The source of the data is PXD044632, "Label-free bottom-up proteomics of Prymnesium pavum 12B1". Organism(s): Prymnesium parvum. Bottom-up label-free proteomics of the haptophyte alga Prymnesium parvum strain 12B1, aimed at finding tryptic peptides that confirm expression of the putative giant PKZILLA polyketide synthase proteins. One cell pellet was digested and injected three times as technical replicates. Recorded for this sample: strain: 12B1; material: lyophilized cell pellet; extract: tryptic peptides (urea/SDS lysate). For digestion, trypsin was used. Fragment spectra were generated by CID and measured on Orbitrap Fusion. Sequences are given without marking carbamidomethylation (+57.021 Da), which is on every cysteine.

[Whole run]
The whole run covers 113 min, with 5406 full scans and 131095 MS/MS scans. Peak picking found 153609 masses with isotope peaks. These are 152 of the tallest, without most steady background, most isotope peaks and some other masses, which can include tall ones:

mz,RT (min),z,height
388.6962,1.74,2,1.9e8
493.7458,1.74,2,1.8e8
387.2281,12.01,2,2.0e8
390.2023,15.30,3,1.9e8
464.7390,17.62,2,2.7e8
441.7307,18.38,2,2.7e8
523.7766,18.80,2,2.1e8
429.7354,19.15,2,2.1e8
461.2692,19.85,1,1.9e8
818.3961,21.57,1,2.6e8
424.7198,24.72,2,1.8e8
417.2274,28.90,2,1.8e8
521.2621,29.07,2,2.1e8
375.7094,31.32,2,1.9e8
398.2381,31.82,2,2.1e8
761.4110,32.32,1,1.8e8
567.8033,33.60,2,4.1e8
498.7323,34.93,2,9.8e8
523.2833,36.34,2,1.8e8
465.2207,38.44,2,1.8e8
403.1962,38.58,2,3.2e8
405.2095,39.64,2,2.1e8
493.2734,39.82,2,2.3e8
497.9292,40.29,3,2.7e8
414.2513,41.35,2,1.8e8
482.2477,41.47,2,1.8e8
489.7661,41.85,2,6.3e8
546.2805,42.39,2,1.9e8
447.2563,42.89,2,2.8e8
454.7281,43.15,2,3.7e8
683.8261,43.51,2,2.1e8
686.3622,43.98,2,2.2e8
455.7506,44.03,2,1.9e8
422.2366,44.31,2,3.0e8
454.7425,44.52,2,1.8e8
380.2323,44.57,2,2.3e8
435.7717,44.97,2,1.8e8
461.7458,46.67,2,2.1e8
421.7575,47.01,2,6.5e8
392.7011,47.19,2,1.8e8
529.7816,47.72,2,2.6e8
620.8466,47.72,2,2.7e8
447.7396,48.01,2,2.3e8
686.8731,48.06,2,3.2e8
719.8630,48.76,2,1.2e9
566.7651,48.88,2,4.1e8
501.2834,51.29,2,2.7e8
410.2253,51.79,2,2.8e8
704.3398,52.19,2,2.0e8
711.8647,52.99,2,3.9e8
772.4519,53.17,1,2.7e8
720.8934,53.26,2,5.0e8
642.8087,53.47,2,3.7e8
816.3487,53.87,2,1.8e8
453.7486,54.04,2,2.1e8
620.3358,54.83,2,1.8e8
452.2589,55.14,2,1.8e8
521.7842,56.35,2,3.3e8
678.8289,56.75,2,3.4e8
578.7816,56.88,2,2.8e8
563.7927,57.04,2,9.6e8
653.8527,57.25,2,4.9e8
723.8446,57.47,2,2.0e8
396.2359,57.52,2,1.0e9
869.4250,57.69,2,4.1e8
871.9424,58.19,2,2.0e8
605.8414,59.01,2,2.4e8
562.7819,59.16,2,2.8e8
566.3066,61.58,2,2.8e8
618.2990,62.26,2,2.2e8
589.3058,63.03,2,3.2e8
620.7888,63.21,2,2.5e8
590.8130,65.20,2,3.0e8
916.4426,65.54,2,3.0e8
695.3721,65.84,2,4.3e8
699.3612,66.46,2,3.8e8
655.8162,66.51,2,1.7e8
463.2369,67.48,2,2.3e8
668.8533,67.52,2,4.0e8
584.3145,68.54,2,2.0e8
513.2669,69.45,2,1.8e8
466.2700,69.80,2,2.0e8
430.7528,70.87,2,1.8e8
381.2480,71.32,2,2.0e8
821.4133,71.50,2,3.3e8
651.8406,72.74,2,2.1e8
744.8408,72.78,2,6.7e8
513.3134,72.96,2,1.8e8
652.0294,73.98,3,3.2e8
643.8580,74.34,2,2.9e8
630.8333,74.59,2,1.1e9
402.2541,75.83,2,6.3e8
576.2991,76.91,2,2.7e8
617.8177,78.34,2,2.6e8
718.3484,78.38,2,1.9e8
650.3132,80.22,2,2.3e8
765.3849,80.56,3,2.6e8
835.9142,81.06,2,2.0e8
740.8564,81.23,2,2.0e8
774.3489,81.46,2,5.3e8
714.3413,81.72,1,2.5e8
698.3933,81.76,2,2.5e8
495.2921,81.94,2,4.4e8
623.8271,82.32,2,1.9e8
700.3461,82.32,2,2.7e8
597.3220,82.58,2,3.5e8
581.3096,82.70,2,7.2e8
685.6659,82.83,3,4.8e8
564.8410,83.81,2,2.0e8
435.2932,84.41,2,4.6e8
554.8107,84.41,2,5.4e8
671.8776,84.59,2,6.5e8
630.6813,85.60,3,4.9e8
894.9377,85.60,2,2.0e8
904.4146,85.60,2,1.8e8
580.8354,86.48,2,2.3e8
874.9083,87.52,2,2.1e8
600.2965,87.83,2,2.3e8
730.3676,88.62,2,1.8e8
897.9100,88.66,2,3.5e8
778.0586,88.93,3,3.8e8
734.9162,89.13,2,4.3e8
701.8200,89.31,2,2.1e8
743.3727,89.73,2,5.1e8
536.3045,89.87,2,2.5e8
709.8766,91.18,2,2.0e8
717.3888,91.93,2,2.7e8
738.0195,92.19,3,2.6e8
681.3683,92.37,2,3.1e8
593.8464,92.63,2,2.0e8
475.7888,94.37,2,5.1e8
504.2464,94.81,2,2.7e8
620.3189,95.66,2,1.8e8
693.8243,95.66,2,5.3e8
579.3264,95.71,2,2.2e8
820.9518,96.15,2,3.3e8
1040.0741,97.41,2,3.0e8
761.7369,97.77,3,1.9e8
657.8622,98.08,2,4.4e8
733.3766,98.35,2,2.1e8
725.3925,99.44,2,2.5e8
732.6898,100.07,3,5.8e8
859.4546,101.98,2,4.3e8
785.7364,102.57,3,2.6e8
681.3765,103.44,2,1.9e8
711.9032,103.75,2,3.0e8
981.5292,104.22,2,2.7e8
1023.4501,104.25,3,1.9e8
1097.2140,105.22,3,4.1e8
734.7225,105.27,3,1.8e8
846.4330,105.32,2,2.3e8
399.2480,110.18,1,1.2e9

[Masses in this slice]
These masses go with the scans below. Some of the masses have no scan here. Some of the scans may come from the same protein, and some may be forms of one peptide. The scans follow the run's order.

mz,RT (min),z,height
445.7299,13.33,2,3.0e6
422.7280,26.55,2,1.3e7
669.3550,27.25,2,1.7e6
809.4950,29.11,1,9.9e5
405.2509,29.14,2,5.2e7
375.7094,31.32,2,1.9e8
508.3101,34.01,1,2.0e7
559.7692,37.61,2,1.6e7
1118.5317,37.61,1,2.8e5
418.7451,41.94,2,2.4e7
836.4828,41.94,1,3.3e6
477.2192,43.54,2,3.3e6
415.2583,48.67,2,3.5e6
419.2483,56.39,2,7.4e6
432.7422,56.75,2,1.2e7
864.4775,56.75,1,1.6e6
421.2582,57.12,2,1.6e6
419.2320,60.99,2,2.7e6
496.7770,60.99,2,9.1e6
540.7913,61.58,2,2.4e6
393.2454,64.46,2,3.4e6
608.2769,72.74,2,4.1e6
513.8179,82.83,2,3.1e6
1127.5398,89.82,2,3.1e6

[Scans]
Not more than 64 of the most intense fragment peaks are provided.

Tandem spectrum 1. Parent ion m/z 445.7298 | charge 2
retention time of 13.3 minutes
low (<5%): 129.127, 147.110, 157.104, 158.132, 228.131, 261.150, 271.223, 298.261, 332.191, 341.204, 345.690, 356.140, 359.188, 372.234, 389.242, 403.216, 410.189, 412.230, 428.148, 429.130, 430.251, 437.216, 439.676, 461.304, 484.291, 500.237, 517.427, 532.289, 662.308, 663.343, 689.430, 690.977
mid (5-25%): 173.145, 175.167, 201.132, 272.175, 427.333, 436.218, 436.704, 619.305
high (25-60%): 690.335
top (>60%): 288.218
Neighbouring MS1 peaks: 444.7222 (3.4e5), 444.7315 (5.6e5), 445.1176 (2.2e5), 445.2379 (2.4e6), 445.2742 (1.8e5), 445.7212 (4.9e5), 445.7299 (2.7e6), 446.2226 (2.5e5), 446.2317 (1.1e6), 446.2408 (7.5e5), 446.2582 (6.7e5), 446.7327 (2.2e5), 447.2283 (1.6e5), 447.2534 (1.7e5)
Peptide call: SLASAENAK [secure]
From: Histidine kinase/HSP90-like ATPase domain-containing protein (AB1Y20_009262, A0AB34K0Z7)
Interpreted peaks: 147.110 (y1), 332.191 (y3), 359.188 (b4), 412.230 (b5-H2O), 437.216 (parent-NH3^2+), 532.289 (y5), 619.305 (y6), 690.335 (y7)

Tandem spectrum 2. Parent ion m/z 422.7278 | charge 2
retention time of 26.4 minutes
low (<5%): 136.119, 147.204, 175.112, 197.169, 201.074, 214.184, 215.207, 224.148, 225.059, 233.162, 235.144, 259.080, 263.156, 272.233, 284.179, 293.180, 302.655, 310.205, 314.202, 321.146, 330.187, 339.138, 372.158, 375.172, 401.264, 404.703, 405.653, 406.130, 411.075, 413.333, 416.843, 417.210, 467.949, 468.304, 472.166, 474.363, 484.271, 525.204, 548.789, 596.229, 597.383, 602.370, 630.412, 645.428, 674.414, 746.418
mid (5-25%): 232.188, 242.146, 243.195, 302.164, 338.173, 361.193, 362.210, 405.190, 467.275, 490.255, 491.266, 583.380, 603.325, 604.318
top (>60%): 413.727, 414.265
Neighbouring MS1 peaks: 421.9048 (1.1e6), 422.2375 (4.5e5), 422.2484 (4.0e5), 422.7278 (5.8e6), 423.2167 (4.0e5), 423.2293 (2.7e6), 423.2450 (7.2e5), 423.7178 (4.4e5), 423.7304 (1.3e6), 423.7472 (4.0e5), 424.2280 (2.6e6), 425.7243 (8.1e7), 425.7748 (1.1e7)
Peptide call: QILEEGR [probable]
From: TolA protein (AB1Y20_022937, A0AB34JES2)
Interpreted peaks: 175.112 (y1), 224.148 (b2-H2O), 242.146 (b2), 302.164 (y5^2+), 361.193 (y3), 413.727 (parent-H2O^2+), 484.271 (b4), 603.325 (y5), 604.318 (y5 isotope)

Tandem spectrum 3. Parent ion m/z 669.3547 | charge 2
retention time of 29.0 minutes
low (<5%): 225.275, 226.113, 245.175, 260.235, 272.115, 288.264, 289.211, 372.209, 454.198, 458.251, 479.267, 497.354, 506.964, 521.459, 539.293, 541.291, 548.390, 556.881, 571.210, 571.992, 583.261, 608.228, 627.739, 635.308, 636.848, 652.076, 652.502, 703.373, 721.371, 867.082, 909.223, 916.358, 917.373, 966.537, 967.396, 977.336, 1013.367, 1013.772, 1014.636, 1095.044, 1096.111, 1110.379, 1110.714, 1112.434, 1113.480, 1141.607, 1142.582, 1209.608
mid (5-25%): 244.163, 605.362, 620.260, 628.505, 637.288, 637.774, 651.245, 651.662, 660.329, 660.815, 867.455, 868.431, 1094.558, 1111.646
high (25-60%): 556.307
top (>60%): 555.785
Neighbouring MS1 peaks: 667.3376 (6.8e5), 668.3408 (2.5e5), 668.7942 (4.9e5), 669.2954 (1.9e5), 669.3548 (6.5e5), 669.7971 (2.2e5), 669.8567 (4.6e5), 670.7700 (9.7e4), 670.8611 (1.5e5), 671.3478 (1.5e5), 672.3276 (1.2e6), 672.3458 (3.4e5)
Peptide call: KVPPPAPYEDPK [probable]
From: 60S ribosomal protein L7a (AB1Y20_004130, A0AB34J8A0)
Interpreted peaks: 244.163 (y2), 555.785 (y10^2+), 660.329 (parent-H2O^2+), 1094.558 (b10), 1209.608 (y11)

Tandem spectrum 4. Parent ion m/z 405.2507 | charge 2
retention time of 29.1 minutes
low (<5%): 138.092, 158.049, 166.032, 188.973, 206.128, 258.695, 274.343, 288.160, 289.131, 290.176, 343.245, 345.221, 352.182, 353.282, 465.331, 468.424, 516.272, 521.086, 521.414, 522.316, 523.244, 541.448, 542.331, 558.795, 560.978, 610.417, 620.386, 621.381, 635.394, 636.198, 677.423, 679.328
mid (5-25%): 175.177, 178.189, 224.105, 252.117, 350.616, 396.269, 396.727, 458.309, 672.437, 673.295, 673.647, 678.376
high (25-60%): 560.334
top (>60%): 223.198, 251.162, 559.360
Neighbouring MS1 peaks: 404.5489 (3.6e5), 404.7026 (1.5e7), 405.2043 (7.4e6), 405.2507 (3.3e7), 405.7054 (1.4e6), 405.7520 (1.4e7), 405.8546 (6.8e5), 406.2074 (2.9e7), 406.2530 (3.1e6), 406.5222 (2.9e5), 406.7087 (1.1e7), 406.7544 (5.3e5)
Peptide call: HITLAVR [secure]
From: Histone H2A (AB1Y20_001644, A0AB34K8S9)
Interpreted peaks: 345.221 (y3), 396.727 (parent-NH3^2+), 458.309 (y4), 542.331 (y5-NH3), 559.360 (y5), 635.394 (b6), 672.437 (y6)

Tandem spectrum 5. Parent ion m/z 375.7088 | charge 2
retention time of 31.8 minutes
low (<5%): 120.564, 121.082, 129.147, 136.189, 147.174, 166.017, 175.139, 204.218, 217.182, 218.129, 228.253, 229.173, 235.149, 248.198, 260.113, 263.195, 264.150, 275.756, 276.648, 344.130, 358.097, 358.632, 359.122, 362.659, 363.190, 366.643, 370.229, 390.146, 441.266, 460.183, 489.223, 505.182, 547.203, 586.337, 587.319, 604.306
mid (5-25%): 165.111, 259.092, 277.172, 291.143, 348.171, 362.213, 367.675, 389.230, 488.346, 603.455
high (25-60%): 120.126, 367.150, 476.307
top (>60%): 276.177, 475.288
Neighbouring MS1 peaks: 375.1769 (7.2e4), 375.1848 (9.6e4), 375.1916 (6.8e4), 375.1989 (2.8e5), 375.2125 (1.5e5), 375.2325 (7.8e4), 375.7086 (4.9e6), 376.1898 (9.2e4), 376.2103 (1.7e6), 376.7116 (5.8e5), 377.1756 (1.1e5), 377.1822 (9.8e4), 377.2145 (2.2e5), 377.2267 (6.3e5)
Peptide call: FQIGSAK [uncertain]; alternatively FQLASGK [outside chance]
The fragments do not clearly separate these candidates.
Interpreted peaks (first sequence): 362.213 (y4), 389.230 (b3), 475.288 (y5), 586.337 (y6-NH3), 604.306 (b6)

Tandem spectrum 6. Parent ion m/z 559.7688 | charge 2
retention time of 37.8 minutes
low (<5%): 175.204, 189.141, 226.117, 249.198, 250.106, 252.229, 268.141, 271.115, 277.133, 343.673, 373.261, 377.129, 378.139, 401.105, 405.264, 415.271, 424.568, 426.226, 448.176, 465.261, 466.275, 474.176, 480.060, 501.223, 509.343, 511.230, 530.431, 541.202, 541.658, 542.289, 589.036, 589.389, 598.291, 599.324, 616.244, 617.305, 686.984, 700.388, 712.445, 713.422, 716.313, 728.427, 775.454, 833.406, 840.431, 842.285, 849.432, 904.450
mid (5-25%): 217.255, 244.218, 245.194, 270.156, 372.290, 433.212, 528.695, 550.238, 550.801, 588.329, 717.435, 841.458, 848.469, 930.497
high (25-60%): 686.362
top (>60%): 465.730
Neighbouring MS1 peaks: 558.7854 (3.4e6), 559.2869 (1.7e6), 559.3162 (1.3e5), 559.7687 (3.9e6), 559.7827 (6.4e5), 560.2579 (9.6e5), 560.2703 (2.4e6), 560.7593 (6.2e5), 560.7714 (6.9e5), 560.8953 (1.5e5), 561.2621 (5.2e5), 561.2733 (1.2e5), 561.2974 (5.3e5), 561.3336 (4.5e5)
Peptide call: TSPFPYGGHR [probable]
From: GS catalytic domain-containing protein (AB1Y20_014018, A0AB34II45)
Interpreted peaks: 268.141 (b3-H2O), 343.673 (y6^2+), 426.226 (y4), 433.212 (b4), 465.730 (y8^2+), 686.362 (y6), 833.406 (y7)

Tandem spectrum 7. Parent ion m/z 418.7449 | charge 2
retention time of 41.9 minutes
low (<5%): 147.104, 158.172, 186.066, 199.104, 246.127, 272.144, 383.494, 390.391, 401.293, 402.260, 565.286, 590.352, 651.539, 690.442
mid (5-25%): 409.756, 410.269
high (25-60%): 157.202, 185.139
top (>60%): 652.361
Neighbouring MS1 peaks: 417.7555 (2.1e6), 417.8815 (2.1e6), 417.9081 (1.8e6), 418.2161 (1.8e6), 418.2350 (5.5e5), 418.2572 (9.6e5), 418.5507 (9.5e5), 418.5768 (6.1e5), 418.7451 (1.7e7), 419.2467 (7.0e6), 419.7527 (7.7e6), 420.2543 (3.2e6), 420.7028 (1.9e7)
Peptide call: AISYGVVK [probable]
From: fructose-bisphosphate aldolase (AB1Y20_009884, A0AB34K6M5)
Interpreted peaks: 402.260 (y4), 409.756 (parent-H2O^2+), 652.361 (y6)

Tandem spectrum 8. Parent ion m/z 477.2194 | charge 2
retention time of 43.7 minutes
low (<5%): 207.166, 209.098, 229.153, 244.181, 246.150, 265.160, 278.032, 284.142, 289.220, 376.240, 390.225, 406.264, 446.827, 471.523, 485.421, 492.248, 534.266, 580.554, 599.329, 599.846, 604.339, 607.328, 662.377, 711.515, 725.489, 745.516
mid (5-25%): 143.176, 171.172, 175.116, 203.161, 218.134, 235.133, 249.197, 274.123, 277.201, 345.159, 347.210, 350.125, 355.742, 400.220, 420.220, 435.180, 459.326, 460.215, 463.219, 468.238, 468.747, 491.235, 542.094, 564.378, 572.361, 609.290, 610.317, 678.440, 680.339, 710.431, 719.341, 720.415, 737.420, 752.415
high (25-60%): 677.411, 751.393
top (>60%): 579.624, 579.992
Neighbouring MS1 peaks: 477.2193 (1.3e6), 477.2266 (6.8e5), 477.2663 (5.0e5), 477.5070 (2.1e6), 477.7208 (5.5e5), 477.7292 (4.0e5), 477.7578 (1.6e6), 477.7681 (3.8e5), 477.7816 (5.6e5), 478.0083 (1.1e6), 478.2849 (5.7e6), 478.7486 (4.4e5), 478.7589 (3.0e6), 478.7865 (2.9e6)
Peptide call: AMAAMMTAR [probable]
From: DJ-1/PfpI domain-containing protein (AB1Y20_009206, A0AB34K010)
Interpreted peaks: 175.116 (y1), 246.150 (y2), 274.123 (b3), 345.159 (b4), 347.210 (y3), 609.290 (y5), 680.339 (y6)

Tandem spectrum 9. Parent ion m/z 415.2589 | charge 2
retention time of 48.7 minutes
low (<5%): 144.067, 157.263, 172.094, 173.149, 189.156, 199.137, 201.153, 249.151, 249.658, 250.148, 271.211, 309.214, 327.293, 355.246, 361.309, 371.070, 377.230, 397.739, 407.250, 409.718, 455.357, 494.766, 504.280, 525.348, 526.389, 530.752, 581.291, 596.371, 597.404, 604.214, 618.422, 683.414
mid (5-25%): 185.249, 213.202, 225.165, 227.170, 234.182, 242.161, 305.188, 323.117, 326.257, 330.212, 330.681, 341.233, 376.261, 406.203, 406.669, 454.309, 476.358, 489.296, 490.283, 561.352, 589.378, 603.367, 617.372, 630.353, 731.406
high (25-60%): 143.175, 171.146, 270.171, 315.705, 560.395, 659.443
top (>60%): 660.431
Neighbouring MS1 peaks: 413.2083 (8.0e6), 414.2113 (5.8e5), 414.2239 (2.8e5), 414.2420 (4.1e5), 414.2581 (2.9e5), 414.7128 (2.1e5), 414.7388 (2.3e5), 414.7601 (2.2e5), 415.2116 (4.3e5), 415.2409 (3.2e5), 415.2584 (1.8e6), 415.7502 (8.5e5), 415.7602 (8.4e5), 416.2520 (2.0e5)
Peptide call: GLVALAASK [probable]
From: Uncharacterized protein (AB1Y20_020150, A0AB34JSS1)
Interpreted peaks: 270.171 (b3), 305.188 (y3), 330.212 (y7^2+), 341.233 (b4), 454.309 (b5), 489.296 (y5), 525.348 (b6), 596.371 (b7), 683.414 (b8)

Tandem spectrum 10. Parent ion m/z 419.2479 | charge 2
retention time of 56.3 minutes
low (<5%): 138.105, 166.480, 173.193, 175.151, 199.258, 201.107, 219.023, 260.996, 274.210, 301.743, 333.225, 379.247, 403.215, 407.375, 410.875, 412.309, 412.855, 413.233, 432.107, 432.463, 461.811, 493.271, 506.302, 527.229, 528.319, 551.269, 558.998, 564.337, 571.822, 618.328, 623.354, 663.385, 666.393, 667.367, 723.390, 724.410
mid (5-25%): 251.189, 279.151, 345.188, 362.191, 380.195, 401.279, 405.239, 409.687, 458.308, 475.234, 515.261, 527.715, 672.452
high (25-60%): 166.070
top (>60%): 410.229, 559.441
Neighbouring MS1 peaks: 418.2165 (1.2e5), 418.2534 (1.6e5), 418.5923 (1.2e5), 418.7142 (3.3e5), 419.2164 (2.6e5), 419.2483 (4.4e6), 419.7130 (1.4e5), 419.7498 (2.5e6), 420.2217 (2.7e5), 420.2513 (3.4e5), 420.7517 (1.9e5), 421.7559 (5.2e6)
Against scan 4, this peptide measures about 27.99 Da heavier. The peaks in common include that scan's y4 and y6. Shifted by that mass: that scan's b6 to 663.385.
Peptide call: (fo)-HITLAVR [favoured]
From: Histone H2A (AB1Y20_001644, A0AB34K8S9), if the peptide is right
Interpreted peaks: 279.151 (b2), 362.191 (b3-H2O), 380.195 (b3), 410.229 (parent-H2O^2+), 458.308 (y4), 493.271 (b4), 663.385 (b6), 672.452 (y6)

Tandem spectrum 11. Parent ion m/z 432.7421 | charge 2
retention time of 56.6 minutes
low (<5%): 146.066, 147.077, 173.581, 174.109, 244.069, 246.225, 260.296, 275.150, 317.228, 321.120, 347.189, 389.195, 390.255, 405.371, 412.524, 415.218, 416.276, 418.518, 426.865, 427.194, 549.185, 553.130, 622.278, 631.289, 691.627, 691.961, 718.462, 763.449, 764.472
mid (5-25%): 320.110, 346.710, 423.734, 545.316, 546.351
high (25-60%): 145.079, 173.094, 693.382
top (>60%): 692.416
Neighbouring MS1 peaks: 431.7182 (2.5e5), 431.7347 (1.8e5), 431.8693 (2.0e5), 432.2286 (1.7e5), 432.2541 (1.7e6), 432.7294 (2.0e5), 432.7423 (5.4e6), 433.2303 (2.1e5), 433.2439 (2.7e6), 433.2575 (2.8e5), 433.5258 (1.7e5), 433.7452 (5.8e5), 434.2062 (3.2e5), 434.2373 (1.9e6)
Peptide call: TAFIDAVK [probable]
From: Uncharacterized protein (AB1Y20_009044, A0AB34JZM0)
Interpreted peaks: 173.094 (b2), 317.228 (y3), 346.710 (y6^2+), 415.218 (y4-NH3), 423.734 (parent-H2O^2+), 545.316 (y5), 692.416 (y6), 763.449 (y7)

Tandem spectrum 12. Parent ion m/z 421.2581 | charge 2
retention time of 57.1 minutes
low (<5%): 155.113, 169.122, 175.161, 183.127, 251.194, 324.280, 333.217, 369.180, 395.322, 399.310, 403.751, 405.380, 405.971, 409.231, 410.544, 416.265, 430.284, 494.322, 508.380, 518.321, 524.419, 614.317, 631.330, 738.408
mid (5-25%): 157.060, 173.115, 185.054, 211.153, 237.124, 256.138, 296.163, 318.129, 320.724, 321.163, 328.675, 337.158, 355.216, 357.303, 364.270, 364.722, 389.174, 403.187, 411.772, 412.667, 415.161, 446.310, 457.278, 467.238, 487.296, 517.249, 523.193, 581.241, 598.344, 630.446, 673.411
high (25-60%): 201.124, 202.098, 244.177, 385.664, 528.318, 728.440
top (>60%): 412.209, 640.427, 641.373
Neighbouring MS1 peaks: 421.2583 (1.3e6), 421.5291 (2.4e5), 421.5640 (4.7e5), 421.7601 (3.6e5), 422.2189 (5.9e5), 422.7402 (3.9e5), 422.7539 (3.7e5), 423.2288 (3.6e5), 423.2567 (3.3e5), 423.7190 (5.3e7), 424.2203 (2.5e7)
Peptide call: LSLANVPK [secure]
From: CSC1/OSCA1-like 7TM region domain-containing protein (AB1Y20_001684, A0AB34KCC9)
Interpreted peaks: 201.124 (b2), 256.138 (y5-NH3^2+), 364.722 (y7^2+), 457.278 (y4), 528.318 (y5), 598.344 (b6), 728.440 (y7)

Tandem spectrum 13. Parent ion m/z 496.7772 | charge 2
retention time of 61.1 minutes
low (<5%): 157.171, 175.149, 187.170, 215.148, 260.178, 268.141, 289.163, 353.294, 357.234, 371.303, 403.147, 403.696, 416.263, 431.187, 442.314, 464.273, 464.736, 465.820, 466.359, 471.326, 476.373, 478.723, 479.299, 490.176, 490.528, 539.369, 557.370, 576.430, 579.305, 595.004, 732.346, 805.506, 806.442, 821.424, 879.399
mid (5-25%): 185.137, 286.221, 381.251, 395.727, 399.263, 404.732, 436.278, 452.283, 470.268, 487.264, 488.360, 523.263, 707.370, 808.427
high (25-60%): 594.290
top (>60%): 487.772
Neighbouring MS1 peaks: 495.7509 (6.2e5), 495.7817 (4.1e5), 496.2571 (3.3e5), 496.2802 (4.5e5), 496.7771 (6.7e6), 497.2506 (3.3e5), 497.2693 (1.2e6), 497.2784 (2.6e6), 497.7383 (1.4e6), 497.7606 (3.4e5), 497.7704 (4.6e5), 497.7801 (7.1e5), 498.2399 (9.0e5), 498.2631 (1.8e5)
Peptide call: LATIASFNR [secure]
From: HTH La-type RNA-binding domain-containing protein (AB1Y20_000339, A0AB34K7Y3)
Interpreted peaks: 289.163 (y2), 381.251 (b4-H2O), 395.727 (y7-H2O^2+), 399.263 (b4), 404.732 (y7^2+), 452.283 (b5-H2O), 487.772 (parent-H2O^2+), 523.263 (y4), 594.290 (y5), 707.370 (y6), 808.427 (y7)

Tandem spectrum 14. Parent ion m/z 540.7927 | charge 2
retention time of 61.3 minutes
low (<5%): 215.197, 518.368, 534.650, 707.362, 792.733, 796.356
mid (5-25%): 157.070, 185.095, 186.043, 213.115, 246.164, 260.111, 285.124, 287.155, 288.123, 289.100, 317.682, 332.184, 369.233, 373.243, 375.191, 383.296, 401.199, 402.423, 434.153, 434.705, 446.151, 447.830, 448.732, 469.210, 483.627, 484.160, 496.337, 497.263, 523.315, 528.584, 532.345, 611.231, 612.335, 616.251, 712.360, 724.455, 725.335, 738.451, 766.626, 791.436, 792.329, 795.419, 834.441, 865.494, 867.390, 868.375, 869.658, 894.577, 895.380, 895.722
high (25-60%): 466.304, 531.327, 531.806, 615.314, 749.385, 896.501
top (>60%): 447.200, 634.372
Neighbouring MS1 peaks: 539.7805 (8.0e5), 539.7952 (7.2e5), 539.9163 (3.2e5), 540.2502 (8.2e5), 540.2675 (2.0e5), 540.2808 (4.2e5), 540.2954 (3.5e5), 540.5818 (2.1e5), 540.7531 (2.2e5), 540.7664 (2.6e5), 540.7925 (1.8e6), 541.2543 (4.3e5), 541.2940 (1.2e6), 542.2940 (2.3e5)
Peptide call: AIFDPAPPPR [secure]
From: RNA helicase (AB1Y20_010752, A0AB34IPE3)
Interpreted peaks: 317.682 (y6^2+), 332.184 (b3), 369.233 (y3), 375.191 (y7^2+), 448.732 (y8^2+), 531.806 (parent-H2O^2+), 615.314 (b6), 634.372 (y6), 712.360 (b7), 749.385 (y7), 791.436 (b8-H2O)

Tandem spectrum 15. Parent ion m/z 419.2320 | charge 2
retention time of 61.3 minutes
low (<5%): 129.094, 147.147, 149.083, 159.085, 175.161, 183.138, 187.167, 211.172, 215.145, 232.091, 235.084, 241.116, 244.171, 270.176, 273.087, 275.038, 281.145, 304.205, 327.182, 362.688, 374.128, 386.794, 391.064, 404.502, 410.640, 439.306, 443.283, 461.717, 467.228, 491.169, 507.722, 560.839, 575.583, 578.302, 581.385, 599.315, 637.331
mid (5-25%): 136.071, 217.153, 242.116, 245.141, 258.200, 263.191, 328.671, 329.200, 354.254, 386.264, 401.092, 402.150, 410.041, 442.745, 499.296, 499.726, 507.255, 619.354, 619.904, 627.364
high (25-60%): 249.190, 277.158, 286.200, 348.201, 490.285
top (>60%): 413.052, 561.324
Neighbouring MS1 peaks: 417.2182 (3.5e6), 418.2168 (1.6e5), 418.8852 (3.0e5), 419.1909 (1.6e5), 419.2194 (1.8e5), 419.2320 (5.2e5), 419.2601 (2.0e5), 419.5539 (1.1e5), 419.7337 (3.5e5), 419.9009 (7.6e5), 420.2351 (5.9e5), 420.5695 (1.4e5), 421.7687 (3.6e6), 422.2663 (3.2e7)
Peptide call: no peptide assigned

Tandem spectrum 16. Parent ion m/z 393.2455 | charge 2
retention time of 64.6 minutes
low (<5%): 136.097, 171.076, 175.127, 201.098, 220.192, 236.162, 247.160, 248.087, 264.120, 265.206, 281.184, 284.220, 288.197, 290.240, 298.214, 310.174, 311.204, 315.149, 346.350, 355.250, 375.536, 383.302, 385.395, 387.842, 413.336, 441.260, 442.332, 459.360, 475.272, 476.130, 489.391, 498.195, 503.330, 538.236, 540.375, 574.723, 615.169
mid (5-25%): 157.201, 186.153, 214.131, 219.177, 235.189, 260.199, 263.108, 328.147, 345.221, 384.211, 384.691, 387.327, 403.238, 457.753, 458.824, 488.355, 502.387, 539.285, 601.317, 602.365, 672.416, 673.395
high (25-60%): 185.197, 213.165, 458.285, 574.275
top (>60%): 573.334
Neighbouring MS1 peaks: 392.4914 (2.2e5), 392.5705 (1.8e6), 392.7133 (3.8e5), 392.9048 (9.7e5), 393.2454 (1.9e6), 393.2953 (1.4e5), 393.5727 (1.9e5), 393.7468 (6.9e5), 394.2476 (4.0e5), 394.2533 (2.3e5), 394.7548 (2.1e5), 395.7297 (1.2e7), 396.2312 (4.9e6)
Peptide call: LVDLGIR [uncertain]
From: Prolyl endopeptidase (AB1Y20_008671, A0AB34ITX2), if the peptide is right
Interpreted peaks: 213.165 (b2), 288.197 (y2), 310.174 (b3-H2O), 345.221 (y3), 441.260 (b4), 573.334 (y5), 672.416 (y6)

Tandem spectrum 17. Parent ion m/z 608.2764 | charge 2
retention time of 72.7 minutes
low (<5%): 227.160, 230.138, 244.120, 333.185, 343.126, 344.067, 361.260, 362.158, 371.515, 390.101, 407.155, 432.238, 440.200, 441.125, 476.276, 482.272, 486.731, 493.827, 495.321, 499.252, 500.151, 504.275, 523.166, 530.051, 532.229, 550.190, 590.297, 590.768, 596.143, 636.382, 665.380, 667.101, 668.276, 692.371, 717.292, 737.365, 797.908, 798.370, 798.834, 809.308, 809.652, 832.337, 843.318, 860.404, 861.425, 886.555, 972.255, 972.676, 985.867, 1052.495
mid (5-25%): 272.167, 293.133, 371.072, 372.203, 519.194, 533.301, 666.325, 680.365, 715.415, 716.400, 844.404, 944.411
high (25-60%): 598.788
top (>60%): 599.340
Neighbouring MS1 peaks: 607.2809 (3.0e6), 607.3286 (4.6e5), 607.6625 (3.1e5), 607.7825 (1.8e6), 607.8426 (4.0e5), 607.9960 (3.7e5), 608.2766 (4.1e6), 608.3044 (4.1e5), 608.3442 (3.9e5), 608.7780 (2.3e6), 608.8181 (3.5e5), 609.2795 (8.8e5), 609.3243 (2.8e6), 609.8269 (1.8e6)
Peptide call: QDYEFGDLTK [probable]
From: Uncharacterized protein (AB1Y20_017742, A0AB34JML9)
Interpreted peaks: 361.260 (y3), 407.155 (b3), 476.276 (y4), 486.731 (y8^2+), 519.194 (b4-NH3), 533.301 (y5), 680.365 (y6)

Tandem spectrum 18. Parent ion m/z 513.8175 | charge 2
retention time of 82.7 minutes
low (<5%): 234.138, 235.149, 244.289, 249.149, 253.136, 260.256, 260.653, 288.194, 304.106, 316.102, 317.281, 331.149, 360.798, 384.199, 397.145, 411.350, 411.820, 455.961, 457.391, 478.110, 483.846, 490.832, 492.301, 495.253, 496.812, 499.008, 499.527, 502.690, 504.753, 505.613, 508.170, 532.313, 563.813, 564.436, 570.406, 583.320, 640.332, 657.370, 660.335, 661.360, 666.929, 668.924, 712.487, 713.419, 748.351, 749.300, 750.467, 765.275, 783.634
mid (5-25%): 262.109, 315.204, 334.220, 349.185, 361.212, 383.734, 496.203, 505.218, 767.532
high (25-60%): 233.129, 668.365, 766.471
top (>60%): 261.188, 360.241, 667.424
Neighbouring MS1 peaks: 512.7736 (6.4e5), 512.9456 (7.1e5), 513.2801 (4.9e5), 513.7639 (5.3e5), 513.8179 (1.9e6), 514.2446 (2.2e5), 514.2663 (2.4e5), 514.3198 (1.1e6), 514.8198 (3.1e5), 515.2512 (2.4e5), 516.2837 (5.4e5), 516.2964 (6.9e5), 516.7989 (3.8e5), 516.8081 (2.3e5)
Peptide call: LFVPAALAPK [probable]
From: peptidylprolyl isomerase (AB1Y20_003347, A0AB34JBN2)
Interpreted peaks: 315.204 (y3), 334.220 (y7^2+), 360.241 (b3), 383.734 (y8^2+), 667.424 (y7), 766.471 (y8)

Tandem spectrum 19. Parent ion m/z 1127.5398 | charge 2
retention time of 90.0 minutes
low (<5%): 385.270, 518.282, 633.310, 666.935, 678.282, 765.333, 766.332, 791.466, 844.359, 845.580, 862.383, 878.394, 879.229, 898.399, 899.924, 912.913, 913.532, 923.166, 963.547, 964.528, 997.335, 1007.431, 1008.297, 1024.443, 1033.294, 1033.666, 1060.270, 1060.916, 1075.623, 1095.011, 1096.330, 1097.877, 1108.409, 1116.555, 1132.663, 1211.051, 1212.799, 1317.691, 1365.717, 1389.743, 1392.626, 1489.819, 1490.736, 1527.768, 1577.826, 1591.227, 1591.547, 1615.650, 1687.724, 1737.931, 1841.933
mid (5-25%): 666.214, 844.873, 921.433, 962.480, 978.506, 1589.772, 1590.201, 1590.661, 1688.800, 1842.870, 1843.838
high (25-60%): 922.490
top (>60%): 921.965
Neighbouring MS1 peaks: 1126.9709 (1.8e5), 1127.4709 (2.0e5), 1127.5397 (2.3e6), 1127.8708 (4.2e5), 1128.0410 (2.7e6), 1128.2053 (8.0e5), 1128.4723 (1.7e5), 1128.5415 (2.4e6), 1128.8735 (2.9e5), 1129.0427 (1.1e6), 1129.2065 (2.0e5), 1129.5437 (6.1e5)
Peptide call: EGIIPGPPTGNTLELSCPNCK [probable]
From: Uncharacterized protein (AB1Y20_013468, A0AB34IIT3)
Interpreted peaks: 678.282 (y5), 844.359 (y15^2+), 878.394 (y7), 912.913 (y17-NH3^2+), 921.433 (y17^2+), 1007.431 (y8), 1116.555 (b12-H2O), 1392.626 (y12), 1489.819 (b15), 1687.724 (y15)

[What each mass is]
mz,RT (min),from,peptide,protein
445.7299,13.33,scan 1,SLASAENAK,Histidine kinase/HSP90-like ATPase domain-containing protein (A0AB34K0Z7)
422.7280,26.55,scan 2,QILEEGR,TolA protein (A0AB34JES2)
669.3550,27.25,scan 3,KVPPPAPYEDPK,60S ribosomal protein L7a (A0AB34J8A0)
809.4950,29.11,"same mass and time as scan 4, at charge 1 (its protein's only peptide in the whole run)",HITLAVR,Histone H2A (A0AB34K8S9) (rests on one peptide)
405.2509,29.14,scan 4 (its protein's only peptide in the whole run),HITLAVR,Histone H2A (A0AB34K8S9) (rests on one peptide)
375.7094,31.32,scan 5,FQIGSAK (only a guess),-
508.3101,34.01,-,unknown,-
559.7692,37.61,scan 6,TSPFPYGGHR,GS catalytic domain-containing protein (A0AB34II45)
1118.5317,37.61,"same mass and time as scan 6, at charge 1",TSPFPYGGHR,GS catalytic domain-containing protein (A0AB34II45)
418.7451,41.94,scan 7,AISYGVVK,fructose-bisphosphate aldolase (A0AB34K6M5)
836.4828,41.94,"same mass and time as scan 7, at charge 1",AISYGVVK,fructose-bisphosphate aldolase (A0AB34K6M5)
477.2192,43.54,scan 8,AMAAMMTAR,DJ-1/PfpI domain-containing protein (A0AB34K010)
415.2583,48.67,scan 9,GLVALAASK,Uncharacterized protein (A0AB34JSS1)
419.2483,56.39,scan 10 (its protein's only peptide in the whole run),(fo)-HITLAVR (uncertain),"Histone H2A (A0AB34K8S9), if the peptide is right (rests on one peptide)"
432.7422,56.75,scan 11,TAFIDAVK,Uncharacterized protein (A0AB34JZM0)
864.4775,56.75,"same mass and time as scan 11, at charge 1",TAFIDAVK,Uncharacterized protein (A0AB34JZM0)
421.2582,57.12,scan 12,LSLANVPK,CSC1/OSCA1-like 7TM region domain-containing protein (A0AB34KCC9)
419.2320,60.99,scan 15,unknown,-
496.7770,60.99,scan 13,LATIASFNR,HTH La-type RNA-binding domain-containing protein (A0AB34K7Y3)
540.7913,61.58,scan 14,AIFDPAPPPR,RNA helicase (A0AB34IPE3)
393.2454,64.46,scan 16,LVDLGIR (uncertain),"Prolyl endopeptidase (A0AB34ITX2), if the peptide is right"
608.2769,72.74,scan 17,QDYEFGDLTK,Uncharacterized protein (A0AB34JML9)
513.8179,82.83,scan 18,LFVPAALAPK,peptidylprolyl isomerase (A0AB34JBN2)
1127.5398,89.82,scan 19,EGIIPGPPTGNTLELSCPNCK,Uncharacterized protein (A0AB34IIT3)